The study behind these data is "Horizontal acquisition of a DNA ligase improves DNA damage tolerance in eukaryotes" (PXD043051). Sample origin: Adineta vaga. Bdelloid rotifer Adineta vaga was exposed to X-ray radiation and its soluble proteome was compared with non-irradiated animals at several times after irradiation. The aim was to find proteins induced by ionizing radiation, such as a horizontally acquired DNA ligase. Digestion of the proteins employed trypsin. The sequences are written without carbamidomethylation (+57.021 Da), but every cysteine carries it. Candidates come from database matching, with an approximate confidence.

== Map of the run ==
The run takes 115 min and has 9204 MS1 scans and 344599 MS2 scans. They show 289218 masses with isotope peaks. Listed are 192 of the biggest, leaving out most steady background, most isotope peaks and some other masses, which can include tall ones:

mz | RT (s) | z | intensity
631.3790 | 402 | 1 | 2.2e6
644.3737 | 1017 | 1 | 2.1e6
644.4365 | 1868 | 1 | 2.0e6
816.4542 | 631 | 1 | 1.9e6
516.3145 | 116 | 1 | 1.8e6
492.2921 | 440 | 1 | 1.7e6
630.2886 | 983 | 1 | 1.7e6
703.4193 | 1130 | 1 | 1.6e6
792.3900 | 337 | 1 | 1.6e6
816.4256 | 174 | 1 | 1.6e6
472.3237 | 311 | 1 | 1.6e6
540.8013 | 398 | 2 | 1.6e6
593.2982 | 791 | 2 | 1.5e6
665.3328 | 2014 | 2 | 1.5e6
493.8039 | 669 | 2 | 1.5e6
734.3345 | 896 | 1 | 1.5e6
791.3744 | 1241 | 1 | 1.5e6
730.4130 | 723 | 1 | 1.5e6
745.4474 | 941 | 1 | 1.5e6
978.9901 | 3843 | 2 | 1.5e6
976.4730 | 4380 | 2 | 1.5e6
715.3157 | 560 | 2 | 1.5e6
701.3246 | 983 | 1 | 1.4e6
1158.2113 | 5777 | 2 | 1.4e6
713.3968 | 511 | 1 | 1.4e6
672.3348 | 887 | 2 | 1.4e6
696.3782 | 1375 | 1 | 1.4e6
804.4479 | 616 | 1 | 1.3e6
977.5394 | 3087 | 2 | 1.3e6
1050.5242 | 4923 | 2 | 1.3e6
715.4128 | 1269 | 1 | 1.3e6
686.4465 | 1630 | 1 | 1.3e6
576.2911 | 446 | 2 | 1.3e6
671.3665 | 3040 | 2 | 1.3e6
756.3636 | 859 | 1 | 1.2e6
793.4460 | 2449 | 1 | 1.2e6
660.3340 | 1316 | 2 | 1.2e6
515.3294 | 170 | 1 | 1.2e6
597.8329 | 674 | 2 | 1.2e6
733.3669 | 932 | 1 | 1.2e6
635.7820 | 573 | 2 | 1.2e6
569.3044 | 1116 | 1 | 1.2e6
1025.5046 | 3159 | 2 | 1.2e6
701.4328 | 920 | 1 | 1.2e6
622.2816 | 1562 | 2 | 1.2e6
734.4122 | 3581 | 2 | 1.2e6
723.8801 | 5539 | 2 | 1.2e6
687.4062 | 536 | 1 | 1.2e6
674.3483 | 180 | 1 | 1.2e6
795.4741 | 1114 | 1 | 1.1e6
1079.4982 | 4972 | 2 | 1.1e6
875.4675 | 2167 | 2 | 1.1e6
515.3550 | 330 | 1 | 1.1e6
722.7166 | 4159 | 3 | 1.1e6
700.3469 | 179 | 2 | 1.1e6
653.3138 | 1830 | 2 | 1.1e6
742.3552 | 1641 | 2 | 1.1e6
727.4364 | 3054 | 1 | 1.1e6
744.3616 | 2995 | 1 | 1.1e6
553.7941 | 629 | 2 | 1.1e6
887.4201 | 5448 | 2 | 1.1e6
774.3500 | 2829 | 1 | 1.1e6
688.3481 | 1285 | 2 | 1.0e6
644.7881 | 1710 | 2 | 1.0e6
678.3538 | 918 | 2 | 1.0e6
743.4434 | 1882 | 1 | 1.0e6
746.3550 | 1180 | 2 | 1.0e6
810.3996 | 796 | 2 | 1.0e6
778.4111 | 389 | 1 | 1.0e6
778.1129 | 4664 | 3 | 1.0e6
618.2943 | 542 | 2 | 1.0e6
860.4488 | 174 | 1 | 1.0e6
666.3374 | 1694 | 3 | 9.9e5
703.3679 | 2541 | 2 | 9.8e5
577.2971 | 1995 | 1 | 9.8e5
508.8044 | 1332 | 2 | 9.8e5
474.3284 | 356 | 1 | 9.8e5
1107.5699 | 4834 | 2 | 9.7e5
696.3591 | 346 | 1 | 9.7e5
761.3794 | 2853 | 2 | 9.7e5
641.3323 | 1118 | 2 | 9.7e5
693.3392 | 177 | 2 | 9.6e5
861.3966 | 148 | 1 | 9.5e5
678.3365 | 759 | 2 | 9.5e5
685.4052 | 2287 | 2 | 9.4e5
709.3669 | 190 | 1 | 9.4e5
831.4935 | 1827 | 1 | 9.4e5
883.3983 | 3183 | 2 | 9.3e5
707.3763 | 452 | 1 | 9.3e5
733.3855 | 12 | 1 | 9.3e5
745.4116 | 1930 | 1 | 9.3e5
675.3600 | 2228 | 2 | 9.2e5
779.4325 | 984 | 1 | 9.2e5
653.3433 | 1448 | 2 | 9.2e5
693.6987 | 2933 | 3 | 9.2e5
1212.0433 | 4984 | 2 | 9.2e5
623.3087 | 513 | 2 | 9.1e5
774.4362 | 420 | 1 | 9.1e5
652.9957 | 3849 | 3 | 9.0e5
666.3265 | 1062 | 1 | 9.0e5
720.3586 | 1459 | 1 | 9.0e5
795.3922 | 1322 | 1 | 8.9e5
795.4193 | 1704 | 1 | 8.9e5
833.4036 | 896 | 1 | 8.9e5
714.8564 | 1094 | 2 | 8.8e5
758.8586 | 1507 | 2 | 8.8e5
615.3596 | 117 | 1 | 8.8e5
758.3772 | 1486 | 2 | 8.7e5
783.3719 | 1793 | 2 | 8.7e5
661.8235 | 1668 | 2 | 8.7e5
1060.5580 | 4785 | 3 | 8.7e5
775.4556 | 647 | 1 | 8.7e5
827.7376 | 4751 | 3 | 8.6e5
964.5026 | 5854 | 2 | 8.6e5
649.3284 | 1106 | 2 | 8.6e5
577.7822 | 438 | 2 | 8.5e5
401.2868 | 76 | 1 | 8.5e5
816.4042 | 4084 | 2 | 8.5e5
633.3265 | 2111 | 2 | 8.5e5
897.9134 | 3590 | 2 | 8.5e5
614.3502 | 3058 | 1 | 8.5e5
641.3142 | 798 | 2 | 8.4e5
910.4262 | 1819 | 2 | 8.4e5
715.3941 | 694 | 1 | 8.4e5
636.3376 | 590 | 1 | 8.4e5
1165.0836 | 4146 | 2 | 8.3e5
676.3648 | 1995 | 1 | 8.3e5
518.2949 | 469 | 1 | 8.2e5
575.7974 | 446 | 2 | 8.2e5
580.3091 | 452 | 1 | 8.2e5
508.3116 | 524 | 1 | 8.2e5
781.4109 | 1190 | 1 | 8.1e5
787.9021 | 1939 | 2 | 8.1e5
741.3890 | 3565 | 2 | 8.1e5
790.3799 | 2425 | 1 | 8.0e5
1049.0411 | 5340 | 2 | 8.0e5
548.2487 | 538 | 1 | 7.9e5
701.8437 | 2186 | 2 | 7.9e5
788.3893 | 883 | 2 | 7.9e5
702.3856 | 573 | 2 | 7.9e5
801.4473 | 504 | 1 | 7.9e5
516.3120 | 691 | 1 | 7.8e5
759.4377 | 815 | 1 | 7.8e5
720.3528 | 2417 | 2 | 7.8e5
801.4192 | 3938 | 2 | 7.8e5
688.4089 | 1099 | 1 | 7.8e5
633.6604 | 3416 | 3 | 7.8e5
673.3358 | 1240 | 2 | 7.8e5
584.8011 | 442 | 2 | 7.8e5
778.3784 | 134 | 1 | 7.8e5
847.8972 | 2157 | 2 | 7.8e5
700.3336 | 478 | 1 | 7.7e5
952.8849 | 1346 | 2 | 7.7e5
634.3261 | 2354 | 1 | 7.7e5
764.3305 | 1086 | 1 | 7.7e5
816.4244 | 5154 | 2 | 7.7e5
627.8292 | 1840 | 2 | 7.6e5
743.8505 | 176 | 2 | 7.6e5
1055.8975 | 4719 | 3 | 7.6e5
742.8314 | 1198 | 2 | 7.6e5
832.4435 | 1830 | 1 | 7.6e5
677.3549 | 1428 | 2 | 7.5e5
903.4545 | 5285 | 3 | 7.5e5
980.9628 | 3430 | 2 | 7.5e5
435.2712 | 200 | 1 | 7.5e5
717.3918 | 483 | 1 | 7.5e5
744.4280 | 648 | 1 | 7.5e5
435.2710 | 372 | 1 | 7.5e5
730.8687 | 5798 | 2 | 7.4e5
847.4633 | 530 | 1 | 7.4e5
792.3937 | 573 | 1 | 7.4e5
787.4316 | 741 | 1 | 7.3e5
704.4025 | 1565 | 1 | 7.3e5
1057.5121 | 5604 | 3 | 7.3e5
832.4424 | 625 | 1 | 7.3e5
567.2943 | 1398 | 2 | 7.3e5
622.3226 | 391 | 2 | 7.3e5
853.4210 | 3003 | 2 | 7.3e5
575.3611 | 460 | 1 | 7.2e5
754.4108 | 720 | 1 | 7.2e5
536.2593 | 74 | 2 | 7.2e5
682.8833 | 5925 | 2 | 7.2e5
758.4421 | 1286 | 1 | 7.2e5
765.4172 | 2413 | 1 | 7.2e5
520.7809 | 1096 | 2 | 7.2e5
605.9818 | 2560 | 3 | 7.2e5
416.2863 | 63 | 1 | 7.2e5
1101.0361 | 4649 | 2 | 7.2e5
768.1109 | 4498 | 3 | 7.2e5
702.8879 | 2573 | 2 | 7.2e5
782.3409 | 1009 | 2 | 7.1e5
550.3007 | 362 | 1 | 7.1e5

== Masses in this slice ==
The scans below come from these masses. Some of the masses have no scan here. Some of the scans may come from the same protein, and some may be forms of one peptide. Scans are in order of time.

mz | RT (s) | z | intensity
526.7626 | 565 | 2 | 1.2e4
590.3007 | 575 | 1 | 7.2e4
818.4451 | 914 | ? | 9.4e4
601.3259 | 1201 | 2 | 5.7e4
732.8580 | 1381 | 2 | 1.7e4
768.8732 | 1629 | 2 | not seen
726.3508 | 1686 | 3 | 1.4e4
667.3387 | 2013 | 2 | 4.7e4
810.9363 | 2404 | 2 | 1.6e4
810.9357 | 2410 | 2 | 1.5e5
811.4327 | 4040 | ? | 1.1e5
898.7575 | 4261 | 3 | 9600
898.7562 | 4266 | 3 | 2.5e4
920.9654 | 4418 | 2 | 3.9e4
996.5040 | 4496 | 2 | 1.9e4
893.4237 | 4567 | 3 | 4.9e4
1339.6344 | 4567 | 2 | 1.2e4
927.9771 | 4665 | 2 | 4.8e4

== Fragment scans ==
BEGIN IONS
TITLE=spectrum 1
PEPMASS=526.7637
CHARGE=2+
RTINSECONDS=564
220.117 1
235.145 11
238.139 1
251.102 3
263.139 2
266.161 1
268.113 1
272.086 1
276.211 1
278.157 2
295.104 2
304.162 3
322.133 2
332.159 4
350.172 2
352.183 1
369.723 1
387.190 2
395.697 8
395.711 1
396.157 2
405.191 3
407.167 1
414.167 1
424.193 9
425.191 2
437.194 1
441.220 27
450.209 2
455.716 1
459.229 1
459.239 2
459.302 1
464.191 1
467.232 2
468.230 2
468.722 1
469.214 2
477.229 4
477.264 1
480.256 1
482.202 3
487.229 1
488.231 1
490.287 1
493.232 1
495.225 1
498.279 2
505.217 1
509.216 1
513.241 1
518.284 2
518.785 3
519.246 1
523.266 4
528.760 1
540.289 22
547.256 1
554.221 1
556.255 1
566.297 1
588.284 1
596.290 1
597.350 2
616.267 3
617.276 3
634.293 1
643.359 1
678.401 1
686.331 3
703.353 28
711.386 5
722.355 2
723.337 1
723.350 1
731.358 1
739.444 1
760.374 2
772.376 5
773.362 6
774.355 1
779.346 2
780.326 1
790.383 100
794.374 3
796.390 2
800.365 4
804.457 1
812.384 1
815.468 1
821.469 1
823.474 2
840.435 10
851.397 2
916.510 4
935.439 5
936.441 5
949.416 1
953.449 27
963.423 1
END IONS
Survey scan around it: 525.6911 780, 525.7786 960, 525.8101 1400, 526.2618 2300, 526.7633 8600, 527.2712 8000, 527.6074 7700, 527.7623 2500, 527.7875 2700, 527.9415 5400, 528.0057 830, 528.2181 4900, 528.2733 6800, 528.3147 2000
Peak assignments:
235.145 a2
251.102 int(YS)
263.139 b2
304.162 y2
332.159 b3-H2O
350.172 b3
352.183 y5 2+
395.697 y6 2+
396.157 int(YSY-H2O)
414.167 int(YSY)
424.193 y3-NH3
441.220 y3
468.230 y7-H2O 2+
468.722 y7-NH3 2+
477.229 y7 2+
487.229 int(SYVH)
495.225 b4-H2O
513.241 b4
523.266 y4-NH3
540.289 y4
686.331 y5-NH3
703.353 y5
731.358 b6-H2O
772.376 y6-H2O
773.362 y6-NH3
790.383 y6
935.439 y7-H2O
936.441 y7-H2O isotope
953.449 y7
Best candidate: VYSYVHER
P(correct): 99%
From: diphosphoinositol-pentakisphosphate 1-kinase (XAT740_LOCUS34479, A0A815LQ37, Adineta ricciae)

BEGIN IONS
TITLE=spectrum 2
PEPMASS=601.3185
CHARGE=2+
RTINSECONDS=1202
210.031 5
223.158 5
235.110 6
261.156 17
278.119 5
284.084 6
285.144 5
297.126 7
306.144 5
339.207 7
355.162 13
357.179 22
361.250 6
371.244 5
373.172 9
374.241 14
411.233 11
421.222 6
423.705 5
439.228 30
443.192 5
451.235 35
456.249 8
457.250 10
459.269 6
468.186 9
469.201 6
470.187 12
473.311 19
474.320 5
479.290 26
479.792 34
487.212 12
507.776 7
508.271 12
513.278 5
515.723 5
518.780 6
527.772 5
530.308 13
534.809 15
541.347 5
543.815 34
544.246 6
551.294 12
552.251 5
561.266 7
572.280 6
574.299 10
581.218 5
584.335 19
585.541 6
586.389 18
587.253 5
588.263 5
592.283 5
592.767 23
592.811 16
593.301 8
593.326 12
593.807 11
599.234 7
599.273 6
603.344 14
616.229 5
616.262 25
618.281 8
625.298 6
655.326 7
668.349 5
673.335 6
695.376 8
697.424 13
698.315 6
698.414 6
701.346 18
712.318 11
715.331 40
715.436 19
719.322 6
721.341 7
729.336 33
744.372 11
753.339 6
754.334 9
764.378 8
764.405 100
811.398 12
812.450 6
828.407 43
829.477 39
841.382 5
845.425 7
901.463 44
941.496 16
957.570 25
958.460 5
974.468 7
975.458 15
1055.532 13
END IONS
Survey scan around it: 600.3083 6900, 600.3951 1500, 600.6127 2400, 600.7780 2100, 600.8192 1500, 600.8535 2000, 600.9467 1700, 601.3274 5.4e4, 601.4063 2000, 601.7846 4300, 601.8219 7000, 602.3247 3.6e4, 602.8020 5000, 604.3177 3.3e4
Peak assignments: no assignments
Best candidate: not identified

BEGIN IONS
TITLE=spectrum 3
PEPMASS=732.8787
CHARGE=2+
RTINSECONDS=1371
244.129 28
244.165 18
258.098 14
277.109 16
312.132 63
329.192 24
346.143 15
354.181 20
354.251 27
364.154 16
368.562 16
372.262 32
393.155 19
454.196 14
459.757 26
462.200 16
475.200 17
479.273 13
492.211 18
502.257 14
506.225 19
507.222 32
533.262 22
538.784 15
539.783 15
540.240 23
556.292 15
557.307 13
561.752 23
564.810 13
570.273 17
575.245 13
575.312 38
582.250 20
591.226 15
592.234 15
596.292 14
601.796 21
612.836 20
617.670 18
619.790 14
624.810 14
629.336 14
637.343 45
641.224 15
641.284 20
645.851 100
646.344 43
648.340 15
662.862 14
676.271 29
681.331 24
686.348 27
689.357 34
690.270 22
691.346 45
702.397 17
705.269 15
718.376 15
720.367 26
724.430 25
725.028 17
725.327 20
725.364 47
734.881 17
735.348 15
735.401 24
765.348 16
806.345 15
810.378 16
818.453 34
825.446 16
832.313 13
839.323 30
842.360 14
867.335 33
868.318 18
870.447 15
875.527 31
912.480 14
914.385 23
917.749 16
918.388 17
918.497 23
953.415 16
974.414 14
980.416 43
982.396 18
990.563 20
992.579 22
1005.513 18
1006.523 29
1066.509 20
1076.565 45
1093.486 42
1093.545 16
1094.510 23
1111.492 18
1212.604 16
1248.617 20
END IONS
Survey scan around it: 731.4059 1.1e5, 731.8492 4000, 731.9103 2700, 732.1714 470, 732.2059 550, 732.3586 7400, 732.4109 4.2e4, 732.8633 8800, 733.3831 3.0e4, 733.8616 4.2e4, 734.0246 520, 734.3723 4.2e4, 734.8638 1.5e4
Peak assignments:
244.165 y2
312.132 b3
354.251 y3-H2O
372.262 y3
475.200 b4
506.225 int(DNYL)
637.343 y10-NH3 2+
645.851 y10 2+
689.357 y11 2+
867.335 b7
875.527 y7
980.416 b8
990.563 y8
1093.486 b9
Best candidate: SSHYDNYLLKPK
P(correct): 99%
From: diphosphoinositol-pentakisphosphate 1-kinase (XAT740_LOCUS34479, A0A815LQ37, Adineta ricciae)

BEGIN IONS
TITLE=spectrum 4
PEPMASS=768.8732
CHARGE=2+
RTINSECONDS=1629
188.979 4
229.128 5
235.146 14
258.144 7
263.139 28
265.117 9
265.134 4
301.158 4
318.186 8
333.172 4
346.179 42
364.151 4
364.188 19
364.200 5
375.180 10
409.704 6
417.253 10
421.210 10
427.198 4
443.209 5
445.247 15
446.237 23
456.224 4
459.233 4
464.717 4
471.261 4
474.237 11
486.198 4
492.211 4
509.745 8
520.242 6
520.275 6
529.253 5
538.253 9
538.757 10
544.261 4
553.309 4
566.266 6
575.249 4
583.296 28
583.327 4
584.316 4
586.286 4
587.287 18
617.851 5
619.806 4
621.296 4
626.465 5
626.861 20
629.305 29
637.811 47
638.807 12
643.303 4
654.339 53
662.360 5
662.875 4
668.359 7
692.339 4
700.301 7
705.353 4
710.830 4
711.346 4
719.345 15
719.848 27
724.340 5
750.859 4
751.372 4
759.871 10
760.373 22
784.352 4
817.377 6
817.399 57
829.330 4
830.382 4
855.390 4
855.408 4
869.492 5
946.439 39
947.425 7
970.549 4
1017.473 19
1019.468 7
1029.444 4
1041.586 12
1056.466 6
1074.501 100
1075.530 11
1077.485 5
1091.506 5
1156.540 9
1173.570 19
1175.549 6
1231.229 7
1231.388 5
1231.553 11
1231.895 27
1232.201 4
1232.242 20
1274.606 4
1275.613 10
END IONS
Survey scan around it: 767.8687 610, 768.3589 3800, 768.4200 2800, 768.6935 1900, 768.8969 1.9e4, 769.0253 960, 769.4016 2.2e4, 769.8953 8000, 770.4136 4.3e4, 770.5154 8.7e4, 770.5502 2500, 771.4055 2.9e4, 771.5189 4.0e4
Peak assignments:
229.128 y2-NH3
235.146 a2
258.144 int(TVG)
263.139 b2
265.117 int(YT)
346.179 b3-H2O
364.151 int(AEY)
364.188 b3
421.210 int(YTVG)
445.247 b4-H2O
446.237 y4
464.717 y8-H2O 2+
520.275 b5
566.266 y5-NH3
583.296 y5
587.287 y11 2+
629.305 y12-NH3 2+
637.811 y12 2+
654.339 y6
710.830 y13-NH3 2+
719.345 y13 2+
759.871 prec-H2O 2+
760.373 prec-NH3 2+
817.399 y7
946.439 y8
1017.473 y9
1074.501 y10
1091.506 b10
1156.540 y11-NH3
1173.570 y11
1274.606 y12
Best candidate: VYTVGAEYAHAEAR
P(correct): 99%
From: diphosphoinositol-pentakisphosphate 1-kinase (XAT740_LOCUS34479, A0A815LQ37, Adineta ricciae)

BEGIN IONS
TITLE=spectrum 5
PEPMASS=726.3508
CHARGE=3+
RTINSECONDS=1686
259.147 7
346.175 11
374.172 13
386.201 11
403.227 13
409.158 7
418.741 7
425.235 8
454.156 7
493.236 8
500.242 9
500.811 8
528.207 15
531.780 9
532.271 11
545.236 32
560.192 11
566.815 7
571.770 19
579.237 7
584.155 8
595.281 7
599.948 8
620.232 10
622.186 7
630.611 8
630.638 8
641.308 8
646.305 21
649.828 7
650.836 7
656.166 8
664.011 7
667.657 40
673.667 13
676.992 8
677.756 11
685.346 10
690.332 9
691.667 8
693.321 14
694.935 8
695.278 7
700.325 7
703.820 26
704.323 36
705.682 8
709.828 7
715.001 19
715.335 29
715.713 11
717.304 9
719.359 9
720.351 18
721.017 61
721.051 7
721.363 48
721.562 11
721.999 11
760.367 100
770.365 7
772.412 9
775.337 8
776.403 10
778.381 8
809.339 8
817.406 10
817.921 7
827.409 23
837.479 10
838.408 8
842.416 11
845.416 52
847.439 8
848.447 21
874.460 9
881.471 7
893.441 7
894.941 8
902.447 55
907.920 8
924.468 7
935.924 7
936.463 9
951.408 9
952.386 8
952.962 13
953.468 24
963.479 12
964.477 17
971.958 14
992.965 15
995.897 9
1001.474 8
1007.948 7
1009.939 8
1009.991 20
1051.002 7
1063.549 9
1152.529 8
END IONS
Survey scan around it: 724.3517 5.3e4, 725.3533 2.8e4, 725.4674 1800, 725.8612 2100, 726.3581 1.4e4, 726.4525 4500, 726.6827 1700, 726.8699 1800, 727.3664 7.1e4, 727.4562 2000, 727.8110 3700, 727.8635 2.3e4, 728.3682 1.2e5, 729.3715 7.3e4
Peak assignments:
346.175 a4
374.172 b4
386.201 y3-NH3
403.227 y3
528.207 b6-NH3
531.780 y9 2+
532.271 y4
545.236 b6
646.305 y11 2+
703.820 y12 2+
704.323 y12 2+ isotope
720.351 prec-H2O 3+
760.367 y13 2+
845.416 y15 2+
848.447 y7
893.441 y16-H2O 2+
902.447 y16 2+
952.962 y17 2+
953.468 y17 2+ isotope
963.479 y8
1001.474 y18-NH3 2+
1009.991 y18 2+
Best candidate: SANTNGLLDNDVDSTKEQQK
P(correct): 99%
From: diphosphoinositol-pentakisphosphate 1-kinase (XAT740_LOCUS34479, A0A815LQ37, Adineta ricciae)

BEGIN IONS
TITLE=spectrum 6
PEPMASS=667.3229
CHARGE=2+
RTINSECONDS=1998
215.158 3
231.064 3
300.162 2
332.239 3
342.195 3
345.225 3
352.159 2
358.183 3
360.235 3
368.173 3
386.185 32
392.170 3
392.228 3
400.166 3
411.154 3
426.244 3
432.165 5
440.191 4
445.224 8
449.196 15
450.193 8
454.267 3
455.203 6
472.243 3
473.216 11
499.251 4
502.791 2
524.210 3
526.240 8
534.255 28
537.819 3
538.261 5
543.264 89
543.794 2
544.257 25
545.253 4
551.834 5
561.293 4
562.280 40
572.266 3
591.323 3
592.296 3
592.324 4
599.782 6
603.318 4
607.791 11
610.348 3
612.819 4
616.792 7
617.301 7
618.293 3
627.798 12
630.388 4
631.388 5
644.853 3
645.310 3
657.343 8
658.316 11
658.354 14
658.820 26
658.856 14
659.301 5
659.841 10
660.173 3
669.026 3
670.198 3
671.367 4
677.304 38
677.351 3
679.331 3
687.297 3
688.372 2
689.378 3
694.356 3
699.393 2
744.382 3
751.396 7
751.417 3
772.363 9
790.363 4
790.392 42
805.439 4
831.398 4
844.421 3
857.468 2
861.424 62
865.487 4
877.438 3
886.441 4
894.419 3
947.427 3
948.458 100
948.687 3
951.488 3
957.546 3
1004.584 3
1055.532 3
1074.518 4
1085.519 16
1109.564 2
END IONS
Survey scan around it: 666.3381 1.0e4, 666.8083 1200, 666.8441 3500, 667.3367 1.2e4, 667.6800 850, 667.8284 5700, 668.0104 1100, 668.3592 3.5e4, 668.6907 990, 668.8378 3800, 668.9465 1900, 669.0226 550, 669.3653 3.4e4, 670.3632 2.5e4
Peak assignments:
358.183 a3
368.173 b3-H2O
386.185 b3
392.170 y3
432.165 y4-NH3
445.224 a4
449.196 y4
455.203 b4-H2O
473.216 b4
526.240 b5-H2O
534.255 y10-H2O 2+
543.264 y10 2+
544.257 b5
545.253 y5-NH3
562.280 y5
607.791 y11-H2O 2+
616.792 y11 2+
657.343 b6
658.316 prec-H2O 2+
659.301 y6-H2O
677.304 y6
772.363 b7
790.392 y7
861.424 y8
948.458 y9
1085.519 y10
Best candidate: TFHSALDLGCGR
P(correct): 99%
From: a variant or close relative of diphosphoinositol-pentakisphosphate 1-kinase (XAT740_LOCUS34479, A0A815LQ37, Adineta ricciae)

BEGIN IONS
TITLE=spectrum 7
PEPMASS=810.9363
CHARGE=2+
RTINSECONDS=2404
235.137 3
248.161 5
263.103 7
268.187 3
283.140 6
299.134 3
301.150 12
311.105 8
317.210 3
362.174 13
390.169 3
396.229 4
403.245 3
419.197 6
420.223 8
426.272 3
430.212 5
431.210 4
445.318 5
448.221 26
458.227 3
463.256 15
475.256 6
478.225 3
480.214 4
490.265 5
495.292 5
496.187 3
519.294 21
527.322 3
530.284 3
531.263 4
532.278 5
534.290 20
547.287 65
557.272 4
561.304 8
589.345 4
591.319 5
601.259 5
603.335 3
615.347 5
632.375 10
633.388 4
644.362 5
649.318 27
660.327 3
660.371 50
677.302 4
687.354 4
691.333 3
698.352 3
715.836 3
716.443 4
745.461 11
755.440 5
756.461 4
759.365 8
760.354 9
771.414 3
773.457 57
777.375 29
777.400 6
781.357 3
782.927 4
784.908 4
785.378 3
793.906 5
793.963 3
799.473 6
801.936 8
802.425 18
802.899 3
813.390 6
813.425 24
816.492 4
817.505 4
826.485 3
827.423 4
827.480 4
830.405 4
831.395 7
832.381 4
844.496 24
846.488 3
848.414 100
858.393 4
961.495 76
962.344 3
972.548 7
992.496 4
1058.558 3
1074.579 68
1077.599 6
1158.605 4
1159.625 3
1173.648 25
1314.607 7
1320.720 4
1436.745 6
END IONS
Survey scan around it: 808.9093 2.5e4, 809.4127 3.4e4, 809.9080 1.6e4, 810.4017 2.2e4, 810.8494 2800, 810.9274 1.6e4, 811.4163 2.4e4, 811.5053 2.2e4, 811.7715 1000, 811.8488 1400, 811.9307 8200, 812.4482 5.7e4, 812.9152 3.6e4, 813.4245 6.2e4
Peak assignments:
248.161 y2
263.103 int(DF)
283.140 b3-H2O
301.150 b3
362.174 int(DFV)
420.223 a4
426.272 int(LLAQ)
430.212 b4-H2O
448.221 b4
463.256 y4
475.256 int(DFVL)
490.265 int(KDFV)
519.294 a5
534.290 y5
547.287 b5
632.375 a6
649.318 y6
660.371 b6
687.354 b13 2+
745.461 a7
755.440 b7-H2O
759.365 y7-H2O
760.354 y7-NH3
773.457 b7
777.375 y7
801.936 prec-H2O 2+
802.425 prec-NH3 2+
826.485 b8-H2O
830.405 y8-H2O
831.395 y8-NH3
844.496 b8
848.414 y8
961.495 y9
972.548 b9
1074.579 y10
1158.605 b11
1173.648 y11
1320.720 y12
Best candidate: GKDFVLLAQDANTTK
P(correct): 99%
From: Proteasome subunit beta (IZO911_LOCUS38453, A0A815P9J9, Adineta steineri)

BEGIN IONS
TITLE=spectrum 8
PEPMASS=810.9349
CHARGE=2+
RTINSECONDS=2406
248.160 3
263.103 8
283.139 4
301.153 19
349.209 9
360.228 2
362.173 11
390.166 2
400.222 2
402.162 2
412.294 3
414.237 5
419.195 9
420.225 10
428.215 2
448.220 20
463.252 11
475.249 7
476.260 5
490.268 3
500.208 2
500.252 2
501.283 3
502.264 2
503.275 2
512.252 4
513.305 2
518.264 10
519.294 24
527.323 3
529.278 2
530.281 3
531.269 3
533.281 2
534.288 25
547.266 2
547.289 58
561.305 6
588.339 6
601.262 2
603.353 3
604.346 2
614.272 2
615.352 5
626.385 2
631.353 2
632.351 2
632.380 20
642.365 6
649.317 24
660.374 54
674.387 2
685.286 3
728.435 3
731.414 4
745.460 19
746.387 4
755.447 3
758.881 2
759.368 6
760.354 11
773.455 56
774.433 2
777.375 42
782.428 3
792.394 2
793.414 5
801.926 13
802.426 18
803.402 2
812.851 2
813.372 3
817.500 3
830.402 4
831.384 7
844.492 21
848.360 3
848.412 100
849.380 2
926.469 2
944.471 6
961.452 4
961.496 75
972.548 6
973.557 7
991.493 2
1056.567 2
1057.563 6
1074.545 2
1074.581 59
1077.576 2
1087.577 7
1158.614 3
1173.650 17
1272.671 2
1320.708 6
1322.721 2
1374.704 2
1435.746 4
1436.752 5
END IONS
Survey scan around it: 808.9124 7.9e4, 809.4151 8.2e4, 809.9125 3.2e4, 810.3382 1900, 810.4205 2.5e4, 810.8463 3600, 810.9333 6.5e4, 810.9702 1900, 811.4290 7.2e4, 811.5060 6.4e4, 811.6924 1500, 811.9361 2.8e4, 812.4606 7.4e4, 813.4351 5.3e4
Same precursor as scan 7 and at about the same time. Shared peaks include that scan's y5, y6, y7, y8, y9, y10, y11 and y12.
Peak assignments:
248.160 y2
263.103 int(DF)
283.139 b3-H2O
301.153 b3
349.209 y3
360.228 int(FVL)
362.173 int(DFV)
402.162 int(DANT)
414.237 b8-NH3 2+
420.225 a4
428.215 int(LAQD)
448.220 b4
463.252 y4
490.268 int(KDFV)
519.294 a5
529.278 b5-H2O
534.288 y5
547.289 b5
632.380 a6
642.365 b6-H2O
649.317 y6
660.374 b6
745.460 a7
755.447 b7-H2O
759.368 y7-H2O
760.354 y7-NH3
773.455 b7
777.375 y7
782.428 y14 2+
801.926 prec-H2O 2+
802.426 prec-NH3 2+
830.402 y8-H2O
831.384 y8-NH3
844.492 b8
848.412 y8
944.471 y9-NH3
961.496 y9
972.548 b9
973.557 b9 isotope
1056.567 y10-H2O
1057.563 y10-NH3
1074.581 y10
1087.577 b10
1158.614 b11
1173.650 y11
1272.671 b12
1320.708 y12
1435.746 y13
1436.752 y13 isotope
Best candidate: GKDFVLLAQDANTTK
P(correct): 99%
From: Proteasome subunit beta (IZO911_LOCUS38453, A0A815P9J9, Adineta steineri)

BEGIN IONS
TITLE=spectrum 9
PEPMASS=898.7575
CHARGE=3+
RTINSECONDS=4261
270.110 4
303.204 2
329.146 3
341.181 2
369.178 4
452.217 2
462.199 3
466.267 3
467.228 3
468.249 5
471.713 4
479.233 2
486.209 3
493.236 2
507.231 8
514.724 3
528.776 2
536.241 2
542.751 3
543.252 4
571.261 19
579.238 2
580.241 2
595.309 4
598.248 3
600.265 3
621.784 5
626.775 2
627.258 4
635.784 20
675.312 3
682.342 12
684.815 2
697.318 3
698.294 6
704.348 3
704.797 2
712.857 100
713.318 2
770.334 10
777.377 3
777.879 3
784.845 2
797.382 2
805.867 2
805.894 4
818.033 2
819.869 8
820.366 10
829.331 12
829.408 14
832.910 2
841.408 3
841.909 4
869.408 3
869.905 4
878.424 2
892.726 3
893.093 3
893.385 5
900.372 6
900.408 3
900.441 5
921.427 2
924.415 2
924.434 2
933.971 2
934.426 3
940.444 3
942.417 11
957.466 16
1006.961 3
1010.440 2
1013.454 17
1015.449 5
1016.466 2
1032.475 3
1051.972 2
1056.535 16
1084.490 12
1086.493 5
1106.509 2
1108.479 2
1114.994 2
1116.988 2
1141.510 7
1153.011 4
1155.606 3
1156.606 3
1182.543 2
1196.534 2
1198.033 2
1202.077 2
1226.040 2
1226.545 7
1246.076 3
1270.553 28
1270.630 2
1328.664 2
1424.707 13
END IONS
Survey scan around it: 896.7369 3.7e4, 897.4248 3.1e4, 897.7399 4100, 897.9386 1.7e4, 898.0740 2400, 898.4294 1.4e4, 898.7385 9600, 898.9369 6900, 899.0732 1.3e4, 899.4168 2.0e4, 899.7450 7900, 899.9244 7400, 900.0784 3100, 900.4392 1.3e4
Peak assignments: no assignments
Best candidate: unassigned

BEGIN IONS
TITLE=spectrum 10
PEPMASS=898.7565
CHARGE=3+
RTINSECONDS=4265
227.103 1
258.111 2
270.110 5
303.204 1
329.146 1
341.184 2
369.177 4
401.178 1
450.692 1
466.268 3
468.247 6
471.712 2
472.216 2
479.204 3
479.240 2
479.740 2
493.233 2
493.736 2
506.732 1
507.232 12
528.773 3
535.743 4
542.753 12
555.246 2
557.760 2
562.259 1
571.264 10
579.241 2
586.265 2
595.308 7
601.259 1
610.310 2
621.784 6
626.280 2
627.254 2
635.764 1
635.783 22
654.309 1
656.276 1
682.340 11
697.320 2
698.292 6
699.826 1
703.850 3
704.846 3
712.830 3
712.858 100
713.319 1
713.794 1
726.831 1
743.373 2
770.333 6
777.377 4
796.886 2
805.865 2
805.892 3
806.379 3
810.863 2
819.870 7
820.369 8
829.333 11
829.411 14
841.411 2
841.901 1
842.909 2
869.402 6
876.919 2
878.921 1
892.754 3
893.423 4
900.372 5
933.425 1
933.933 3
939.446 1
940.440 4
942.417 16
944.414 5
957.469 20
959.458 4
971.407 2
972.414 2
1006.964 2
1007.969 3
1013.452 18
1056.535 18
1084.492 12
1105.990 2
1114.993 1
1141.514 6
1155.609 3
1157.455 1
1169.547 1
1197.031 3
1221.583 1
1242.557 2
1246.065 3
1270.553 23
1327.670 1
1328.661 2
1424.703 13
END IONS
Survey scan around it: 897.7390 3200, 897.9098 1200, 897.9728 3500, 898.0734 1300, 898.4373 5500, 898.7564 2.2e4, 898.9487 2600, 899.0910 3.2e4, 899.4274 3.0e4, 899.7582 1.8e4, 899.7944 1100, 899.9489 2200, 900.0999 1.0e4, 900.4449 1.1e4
Peak assignments: no assignments
Best candidate: no peptide assigned

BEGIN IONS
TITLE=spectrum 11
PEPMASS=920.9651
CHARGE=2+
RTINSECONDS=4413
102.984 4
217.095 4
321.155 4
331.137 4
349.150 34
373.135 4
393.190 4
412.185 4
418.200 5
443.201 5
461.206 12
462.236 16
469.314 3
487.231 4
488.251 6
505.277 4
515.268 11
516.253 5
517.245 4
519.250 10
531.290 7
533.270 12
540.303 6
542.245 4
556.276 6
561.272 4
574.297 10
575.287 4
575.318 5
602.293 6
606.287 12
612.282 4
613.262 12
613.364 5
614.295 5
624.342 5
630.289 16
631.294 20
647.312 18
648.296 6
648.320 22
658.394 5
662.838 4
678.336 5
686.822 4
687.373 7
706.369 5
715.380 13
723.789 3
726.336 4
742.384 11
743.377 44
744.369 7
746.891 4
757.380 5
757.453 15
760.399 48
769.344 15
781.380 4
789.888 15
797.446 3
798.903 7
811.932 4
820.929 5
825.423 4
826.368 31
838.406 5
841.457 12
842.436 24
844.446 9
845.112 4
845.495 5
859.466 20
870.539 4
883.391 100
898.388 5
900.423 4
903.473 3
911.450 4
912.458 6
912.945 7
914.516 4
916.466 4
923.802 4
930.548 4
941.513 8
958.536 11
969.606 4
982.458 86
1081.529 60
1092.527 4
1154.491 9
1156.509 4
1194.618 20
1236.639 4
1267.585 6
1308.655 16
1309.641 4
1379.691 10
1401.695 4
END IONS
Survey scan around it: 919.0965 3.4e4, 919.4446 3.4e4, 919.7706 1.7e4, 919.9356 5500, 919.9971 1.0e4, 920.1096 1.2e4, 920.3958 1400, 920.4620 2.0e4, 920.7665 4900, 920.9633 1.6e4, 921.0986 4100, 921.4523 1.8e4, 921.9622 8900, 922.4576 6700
Peak assignments:
321.155 a3
331.137 b3-H2O
349.150 b3
418.200 y3
462.236 b4
505.277 a5
519.250 y4
533.270 b5
606.287 y5
630.289 b6-NH3
647.312 b6
742.384 b7-H2O
743.377 b7-NH3
746.891 y14 2+
760.399 b7
769.344 y6
826.368 y7
841.457 b8-H2O
842.436 b8-NH3
859.466 b8
883.391 y8
912.458 prec-NH3 2+
941.513 b9-NH3
958.536 b9
982.458 y9
1081.529 y10
1194.618 y11
1308.655 y12
1379.691 y13
Best candidate: NSFLANLVVGGYSTNER
P(correct): 99%
From: a variant or close relative of Proteasome subunit beta (IZO911_LOCUS38453, A0A815P9J9, Adineta steineri)

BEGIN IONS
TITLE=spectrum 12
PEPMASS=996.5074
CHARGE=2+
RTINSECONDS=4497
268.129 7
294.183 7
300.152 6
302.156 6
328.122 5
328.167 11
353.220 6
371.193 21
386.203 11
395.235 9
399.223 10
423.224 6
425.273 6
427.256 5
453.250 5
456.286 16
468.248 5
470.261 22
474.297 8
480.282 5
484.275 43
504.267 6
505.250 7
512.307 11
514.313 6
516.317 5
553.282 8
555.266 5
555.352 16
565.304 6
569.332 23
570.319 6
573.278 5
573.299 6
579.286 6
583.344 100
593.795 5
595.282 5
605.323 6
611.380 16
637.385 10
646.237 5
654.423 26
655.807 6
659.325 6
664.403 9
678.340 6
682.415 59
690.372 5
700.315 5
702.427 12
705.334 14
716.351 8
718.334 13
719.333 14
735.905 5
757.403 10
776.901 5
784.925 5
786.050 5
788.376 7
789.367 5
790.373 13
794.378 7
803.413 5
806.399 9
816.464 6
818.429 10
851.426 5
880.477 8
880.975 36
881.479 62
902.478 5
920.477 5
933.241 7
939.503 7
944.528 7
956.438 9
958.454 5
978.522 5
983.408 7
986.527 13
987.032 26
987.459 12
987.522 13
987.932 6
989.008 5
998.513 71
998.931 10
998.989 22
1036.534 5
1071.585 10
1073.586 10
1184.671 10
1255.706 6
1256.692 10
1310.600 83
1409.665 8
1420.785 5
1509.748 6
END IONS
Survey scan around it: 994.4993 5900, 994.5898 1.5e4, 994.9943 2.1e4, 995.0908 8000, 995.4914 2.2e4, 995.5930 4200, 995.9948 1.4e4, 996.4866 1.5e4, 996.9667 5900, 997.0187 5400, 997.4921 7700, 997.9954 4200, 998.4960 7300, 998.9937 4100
Peak assignments:
371.193 b4
399.223 int(ADIV)
427.256 int(DIVV)
484.275 b5
504.267 y4
555.352 a6
583.344 b6
605.323 y5
654.423 a7
655.807 y11 2+
664.403 b7-H2O
682.415 b7
705.334 y12 2+
718.334 y6-H2O
719.333 y6-NH3
956.438 y8
1310.600 y11
1409.665 y12
Best candidate: ALADIVVPQEYGMTVEEK
P(correct): 45%
Other contenders: ALADLVVPQEYGMTVEEK (confidence 45%)
Leucine and isoleucine cannot be told apart here.
From: a variant or close relative of diphosphoinositol-pentakisphosphate 1-kinase (XAT740_LOCUS34479, A0A815LQ37, Adineta ricciae)

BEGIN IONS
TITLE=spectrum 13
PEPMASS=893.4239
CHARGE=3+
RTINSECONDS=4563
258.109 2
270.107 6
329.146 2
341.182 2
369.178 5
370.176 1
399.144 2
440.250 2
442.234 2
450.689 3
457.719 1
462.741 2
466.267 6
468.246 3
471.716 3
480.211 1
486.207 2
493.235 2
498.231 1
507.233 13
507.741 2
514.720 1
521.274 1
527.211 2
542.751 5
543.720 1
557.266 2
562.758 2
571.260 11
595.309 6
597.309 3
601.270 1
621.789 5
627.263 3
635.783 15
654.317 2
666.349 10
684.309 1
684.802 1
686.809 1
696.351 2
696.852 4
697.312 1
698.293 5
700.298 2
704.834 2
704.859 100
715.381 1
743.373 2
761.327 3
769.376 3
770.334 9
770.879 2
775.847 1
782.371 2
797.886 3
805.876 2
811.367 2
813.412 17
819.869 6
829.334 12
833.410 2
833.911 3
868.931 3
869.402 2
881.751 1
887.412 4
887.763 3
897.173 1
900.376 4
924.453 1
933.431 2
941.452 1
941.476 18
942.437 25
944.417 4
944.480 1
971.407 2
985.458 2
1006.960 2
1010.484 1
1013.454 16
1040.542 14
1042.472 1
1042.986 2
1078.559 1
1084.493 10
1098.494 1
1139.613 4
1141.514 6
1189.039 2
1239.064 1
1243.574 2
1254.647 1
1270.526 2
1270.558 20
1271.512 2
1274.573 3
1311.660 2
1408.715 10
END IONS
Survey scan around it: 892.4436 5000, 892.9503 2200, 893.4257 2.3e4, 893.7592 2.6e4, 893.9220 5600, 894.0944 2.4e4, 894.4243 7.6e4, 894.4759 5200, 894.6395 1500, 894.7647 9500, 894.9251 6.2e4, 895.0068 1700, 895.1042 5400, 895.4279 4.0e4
Peak assignments:
258.109 int(AGE)
270.107 int(PGD)
329.146 int(AAGE)
369.178 int(PGDV)
442.234 int(DVVQ)
466.267 y4
468.246 int(PGDVV)
471.716 b8 2+
498.231 b9-H2O 2+
507.233 b9 2+
542.751 b10 2+
571.260 b11 2+
595.309 y5
627.263 b5
635.783 b12 2+
666.349 y6
684.309 b13 2+
696.351 y13-NH3 2+
698.293 b6
704.859 y13 2+
761.327 b15-H2O 2+
769.376 y14 2+
770.334 b15 2+
797.886 y15 2+
813.412 y7
819.869 b16 2+
829.334 b7
833.410 y16 2+
833.911 y16 2+ isotope
868.931 y17 2+
869.402 b17 2+
924.453 y8-NH3
933.431 b18 2+
941.476 y8
985.458 a9
1006.960 b19 2+
1013.454 b9
1040.542 y9
1084.493 b10
1098.494 b21-NH3 2+
1139.613 y10
1141.514 b11
1254.647 y11
1270.558 b12
1274.573 y24-NH3 2+
1311.660 y12
1408.715 y13
Best candidate: LSEHCAMLAAGEPGDVVQFAEYVGK
P(correct): 99%
From: Proteasome subunit beta (IZO911_LOCUS38453, A0A815P9J9, Adineta steineri)

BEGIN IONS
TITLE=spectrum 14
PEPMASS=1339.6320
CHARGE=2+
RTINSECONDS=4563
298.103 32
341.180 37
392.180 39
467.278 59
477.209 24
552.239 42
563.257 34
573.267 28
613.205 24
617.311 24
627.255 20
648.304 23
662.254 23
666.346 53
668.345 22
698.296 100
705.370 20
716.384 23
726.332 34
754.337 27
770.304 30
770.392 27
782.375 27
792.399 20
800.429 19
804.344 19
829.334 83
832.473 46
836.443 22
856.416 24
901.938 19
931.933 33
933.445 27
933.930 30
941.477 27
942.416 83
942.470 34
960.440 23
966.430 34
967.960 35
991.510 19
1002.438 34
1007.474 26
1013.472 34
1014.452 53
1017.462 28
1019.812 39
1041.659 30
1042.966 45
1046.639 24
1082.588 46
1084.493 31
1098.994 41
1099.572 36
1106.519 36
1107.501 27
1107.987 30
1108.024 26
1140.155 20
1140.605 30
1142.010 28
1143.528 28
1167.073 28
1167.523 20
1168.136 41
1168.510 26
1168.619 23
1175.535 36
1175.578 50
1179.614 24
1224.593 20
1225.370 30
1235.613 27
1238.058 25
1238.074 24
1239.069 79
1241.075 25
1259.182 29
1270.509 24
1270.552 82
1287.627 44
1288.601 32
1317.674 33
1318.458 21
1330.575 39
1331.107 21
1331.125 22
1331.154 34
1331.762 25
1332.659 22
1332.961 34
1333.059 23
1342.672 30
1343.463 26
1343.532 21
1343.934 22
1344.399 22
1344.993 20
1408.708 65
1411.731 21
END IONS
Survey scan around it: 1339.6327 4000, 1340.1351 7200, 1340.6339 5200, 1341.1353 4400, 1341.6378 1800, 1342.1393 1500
Same neutral mass as scan 13, in a different charge state and at about the same time. Recurring here: scan 13's b7, b9, b10, b12, b18 2+, y6, y8 and y13.
Peak assignments:
392.180 int(EYV)
627.255 b5
666.346 y6
698.296 b6
829.334 b7
933.445 b18 2+
941.477 y8
942.416 b8
1013.472 b9
1084.493 b10
1106.519 y21 2+
1238.074 b23 2+
1270.552 b12
1331.125 prec-NH3 2+
1408.708 y13
Best candidate: LSEHCAMLAAGEPGDVVQFAEYVGK
P(correct): 99%
From: Proteasome subunit beta (IZO911_LOCUS38453, A0A815P9J9, Adineta steineri)

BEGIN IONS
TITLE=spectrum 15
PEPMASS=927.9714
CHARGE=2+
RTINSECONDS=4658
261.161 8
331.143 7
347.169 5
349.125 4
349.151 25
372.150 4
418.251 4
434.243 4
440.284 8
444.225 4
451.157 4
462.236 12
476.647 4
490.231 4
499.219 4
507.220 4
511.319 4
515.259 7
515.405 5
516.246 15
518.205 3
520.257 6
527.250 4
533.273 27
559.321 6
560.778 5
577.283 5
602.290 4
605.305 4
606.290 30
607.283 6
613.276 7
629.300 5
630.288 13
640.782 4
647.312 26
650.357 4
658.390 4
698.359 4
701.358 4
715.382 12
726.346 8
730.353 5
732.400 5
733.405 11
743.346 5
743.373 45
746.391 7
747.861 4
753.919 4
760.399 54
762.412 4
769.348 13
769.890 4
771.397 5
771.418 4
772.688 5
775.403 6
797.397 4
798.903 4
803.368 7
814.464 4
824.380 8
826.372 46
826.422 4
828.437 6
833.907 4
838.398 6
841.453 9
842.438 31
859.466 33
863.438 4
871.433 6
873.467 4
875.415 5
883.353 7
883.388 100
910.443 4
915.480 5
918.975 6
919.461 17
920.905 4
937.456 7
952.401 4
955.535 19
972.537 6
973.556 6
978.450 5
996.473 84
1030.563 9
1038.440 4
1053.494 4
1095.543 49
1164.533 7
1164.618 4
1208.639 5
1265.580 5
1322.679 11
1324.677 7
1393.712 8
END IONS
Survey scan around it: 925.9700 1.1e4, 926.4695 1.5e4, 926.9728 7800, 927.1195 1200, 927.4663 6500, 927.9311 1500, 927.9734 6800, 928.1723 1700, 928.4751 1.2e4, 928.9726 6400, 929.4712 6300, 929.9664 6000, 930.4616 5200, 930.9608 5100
Peak assignments:
261.161 int(FL)
331.143 b3-H2O
349.151 b3
434.243 a4
440.284 int(NLVI)
444.225 b4-H2O
462.236 b4
490.231 y9-NH3 2+
515.259 b5-H2O
516.246 b5-NH3
533.273 b5
606.290 y5
629.300 b6-H2O
630.288 b6-NH3
647.312 b6
732.400 a7
743.373 b7-NH3
760.399 b7
769.348 y6
826.372 y7
841.453 b8-H2O
842.438 b8-NH3
859.466 b8
883.388 y8
918.975 prec-H2O 2+
919.461 prec-NH3 2+
955.535 b9-NH3
972.537 b9
978.450 y9-H2O
996.473 y9
1095.543 y10
1208.639 y11
1322.679 y12
1393.712 y13
Best candidate: NSFLANLVIGGYSTNER
P(correct): 75%
Other contenders: other (confidence 25%)

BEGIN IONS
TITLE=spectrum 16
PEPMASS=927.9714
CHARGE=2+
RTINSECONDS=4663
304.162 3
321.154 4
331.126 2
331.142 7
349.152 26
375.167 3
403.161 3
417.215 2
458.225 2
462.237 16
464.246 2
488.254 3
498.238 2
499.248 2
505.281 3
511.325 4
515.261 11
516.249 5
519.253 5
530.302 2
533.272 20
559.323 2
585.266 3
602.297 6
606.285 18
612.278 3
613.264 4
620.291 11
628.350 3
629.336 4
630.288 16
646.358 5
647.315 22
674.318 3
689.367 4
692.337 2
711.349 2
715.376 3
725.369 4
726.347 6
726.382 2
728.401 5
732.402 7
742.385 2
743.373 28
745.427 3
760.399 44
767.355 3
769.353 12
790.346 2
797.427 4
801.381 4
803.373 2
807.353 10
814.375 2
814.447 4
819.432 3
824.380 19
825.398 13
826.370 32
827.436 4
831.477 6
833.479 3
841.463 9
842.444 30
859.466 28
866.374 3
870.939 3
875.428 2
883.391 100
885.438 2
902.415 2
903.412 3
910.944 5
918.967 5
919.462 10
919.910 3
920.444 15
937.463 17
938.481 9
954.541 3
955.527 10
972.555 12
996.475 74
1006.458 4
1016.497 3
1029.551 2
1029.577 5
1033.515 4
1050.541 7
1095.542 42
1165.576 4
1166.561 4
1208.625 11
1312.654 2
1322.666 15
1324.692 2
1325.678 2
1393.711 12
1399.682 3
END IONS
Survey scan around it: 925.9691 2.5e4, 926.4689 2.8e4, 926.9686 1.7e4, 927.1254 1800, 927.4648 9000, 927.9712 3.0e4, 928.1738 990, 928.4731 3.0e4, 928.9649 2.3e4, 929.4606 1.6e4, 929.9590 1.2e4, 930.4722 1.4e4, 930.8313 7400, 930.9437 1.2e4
Peak assignments:
304.162 y2
321.154 a3
331.142 b3-H2O
349.152 b3
462.237 b4
515.261 b5-H2O
516.249 b5-NH3
519.253 y4
533.272 b5
606.285 y5
630.288 b6-NH3
647.315 b6
732.402 a7
742.385 b7-H2O
743.373 b7-NH3
760.399 b7
769.353 y6
826.370 y7
827.436 y15 2+
831.477 a8
841.463 b8-H2O
842.444 b8-NH3
859.466 b8
866.374 y8-NH3
870.939 y16 2+
883.391 y8
918.967 prec-H2O 2+
919.462 prec-NH3 2+
954.541 b9-H2O
955.527 b9-NH3
972.555 b9
996.475 y9
1029.577 b10
1095.542 y10
1208.625 y11
1322.666 y12
1393.711 y13
Best candidate: NSFLANLVIGGYSTNER
P(correct): 75%
Other contenders: other (confidence 25%)

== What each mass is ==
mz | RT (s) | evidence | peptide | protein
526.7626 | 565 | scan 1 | VYSYVHER | diphosphoinositol-pentakisphosphate 1-kinase (A0A815LQ37)
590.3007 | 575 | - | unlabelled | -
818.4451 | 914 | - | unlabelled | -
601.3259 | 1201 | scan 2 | unlabelled | -
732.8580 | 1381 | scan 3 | SSHYDNYLLKPK | diphosphoinositol-pentakisphosphate 1-kinase (A0A815LQ37)
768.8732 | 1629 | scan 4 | VYTVGAEYAHAEAR | diphosphoinositol-pentakisphosphate 1-kinase (A0A815LQ37)
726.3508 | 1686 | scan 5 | SANTNGLLDNDVDSTKEQQK | diphosphoinositol-pentakisphosphate 1-kinase (A0A815LQ37)
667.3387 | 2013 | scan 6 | TFHSALDLGCGR | a variant or close relative of diphosphoinositol-pentakisphosphate 1-kinase (A0A815LQ37)
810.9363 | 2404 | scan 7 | GKDFVLLAQDANTTK | Proteasome subunit beta (A0A815P9J9)
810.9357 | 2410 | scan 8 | GKDFVLLAQDANTTK | Proteasome subunit beta (A0A815P9J9)
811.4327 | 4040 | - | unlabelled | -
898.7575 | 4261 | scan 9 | unlabelled | -
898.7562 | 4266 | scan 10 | unlabelled | -
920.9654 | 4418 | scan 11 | NSFLANLVVGGYSTNER | a variant or close relative of Proteasome subunit beta (A0A815P9J9)
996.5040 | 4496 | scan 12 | ALADIVVPQEYGMTVEEK (I or L uncertain) | a variant or close relative of diphosphoinositol-pentakisphosphate 1-kinase (A0A815LQ37)
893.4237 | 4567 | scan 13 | LSEHCAMLAAGEPGDVVQFAEYVGK | Proteasome subunit beta (A0A815P9J9)
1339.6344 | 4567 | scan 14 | LSEHCAMLAAGEPGDVVQFAEYVGK | Proteasome subunit beta (A0A815P9J9)
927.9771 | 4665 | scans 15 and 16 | NSFLANLVIGGYSTNER (uncertain) | -

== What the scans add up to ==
- Scans 1, 3, 4, 5, 6 and 12: 6 peptides of diphosphoinositol-pentakisphosphate 1-kinase (XAT740_LOCUS34479, A0A815LQ37, Adineta ricciae) or of its close relatives.
- Scans 7, 8, 11, 13 and 14: 3 peptides of Proteasome subunit beta (IZO911_LOCUS38453, A0A815P9J9, Adineta steineri) or of its close relatives.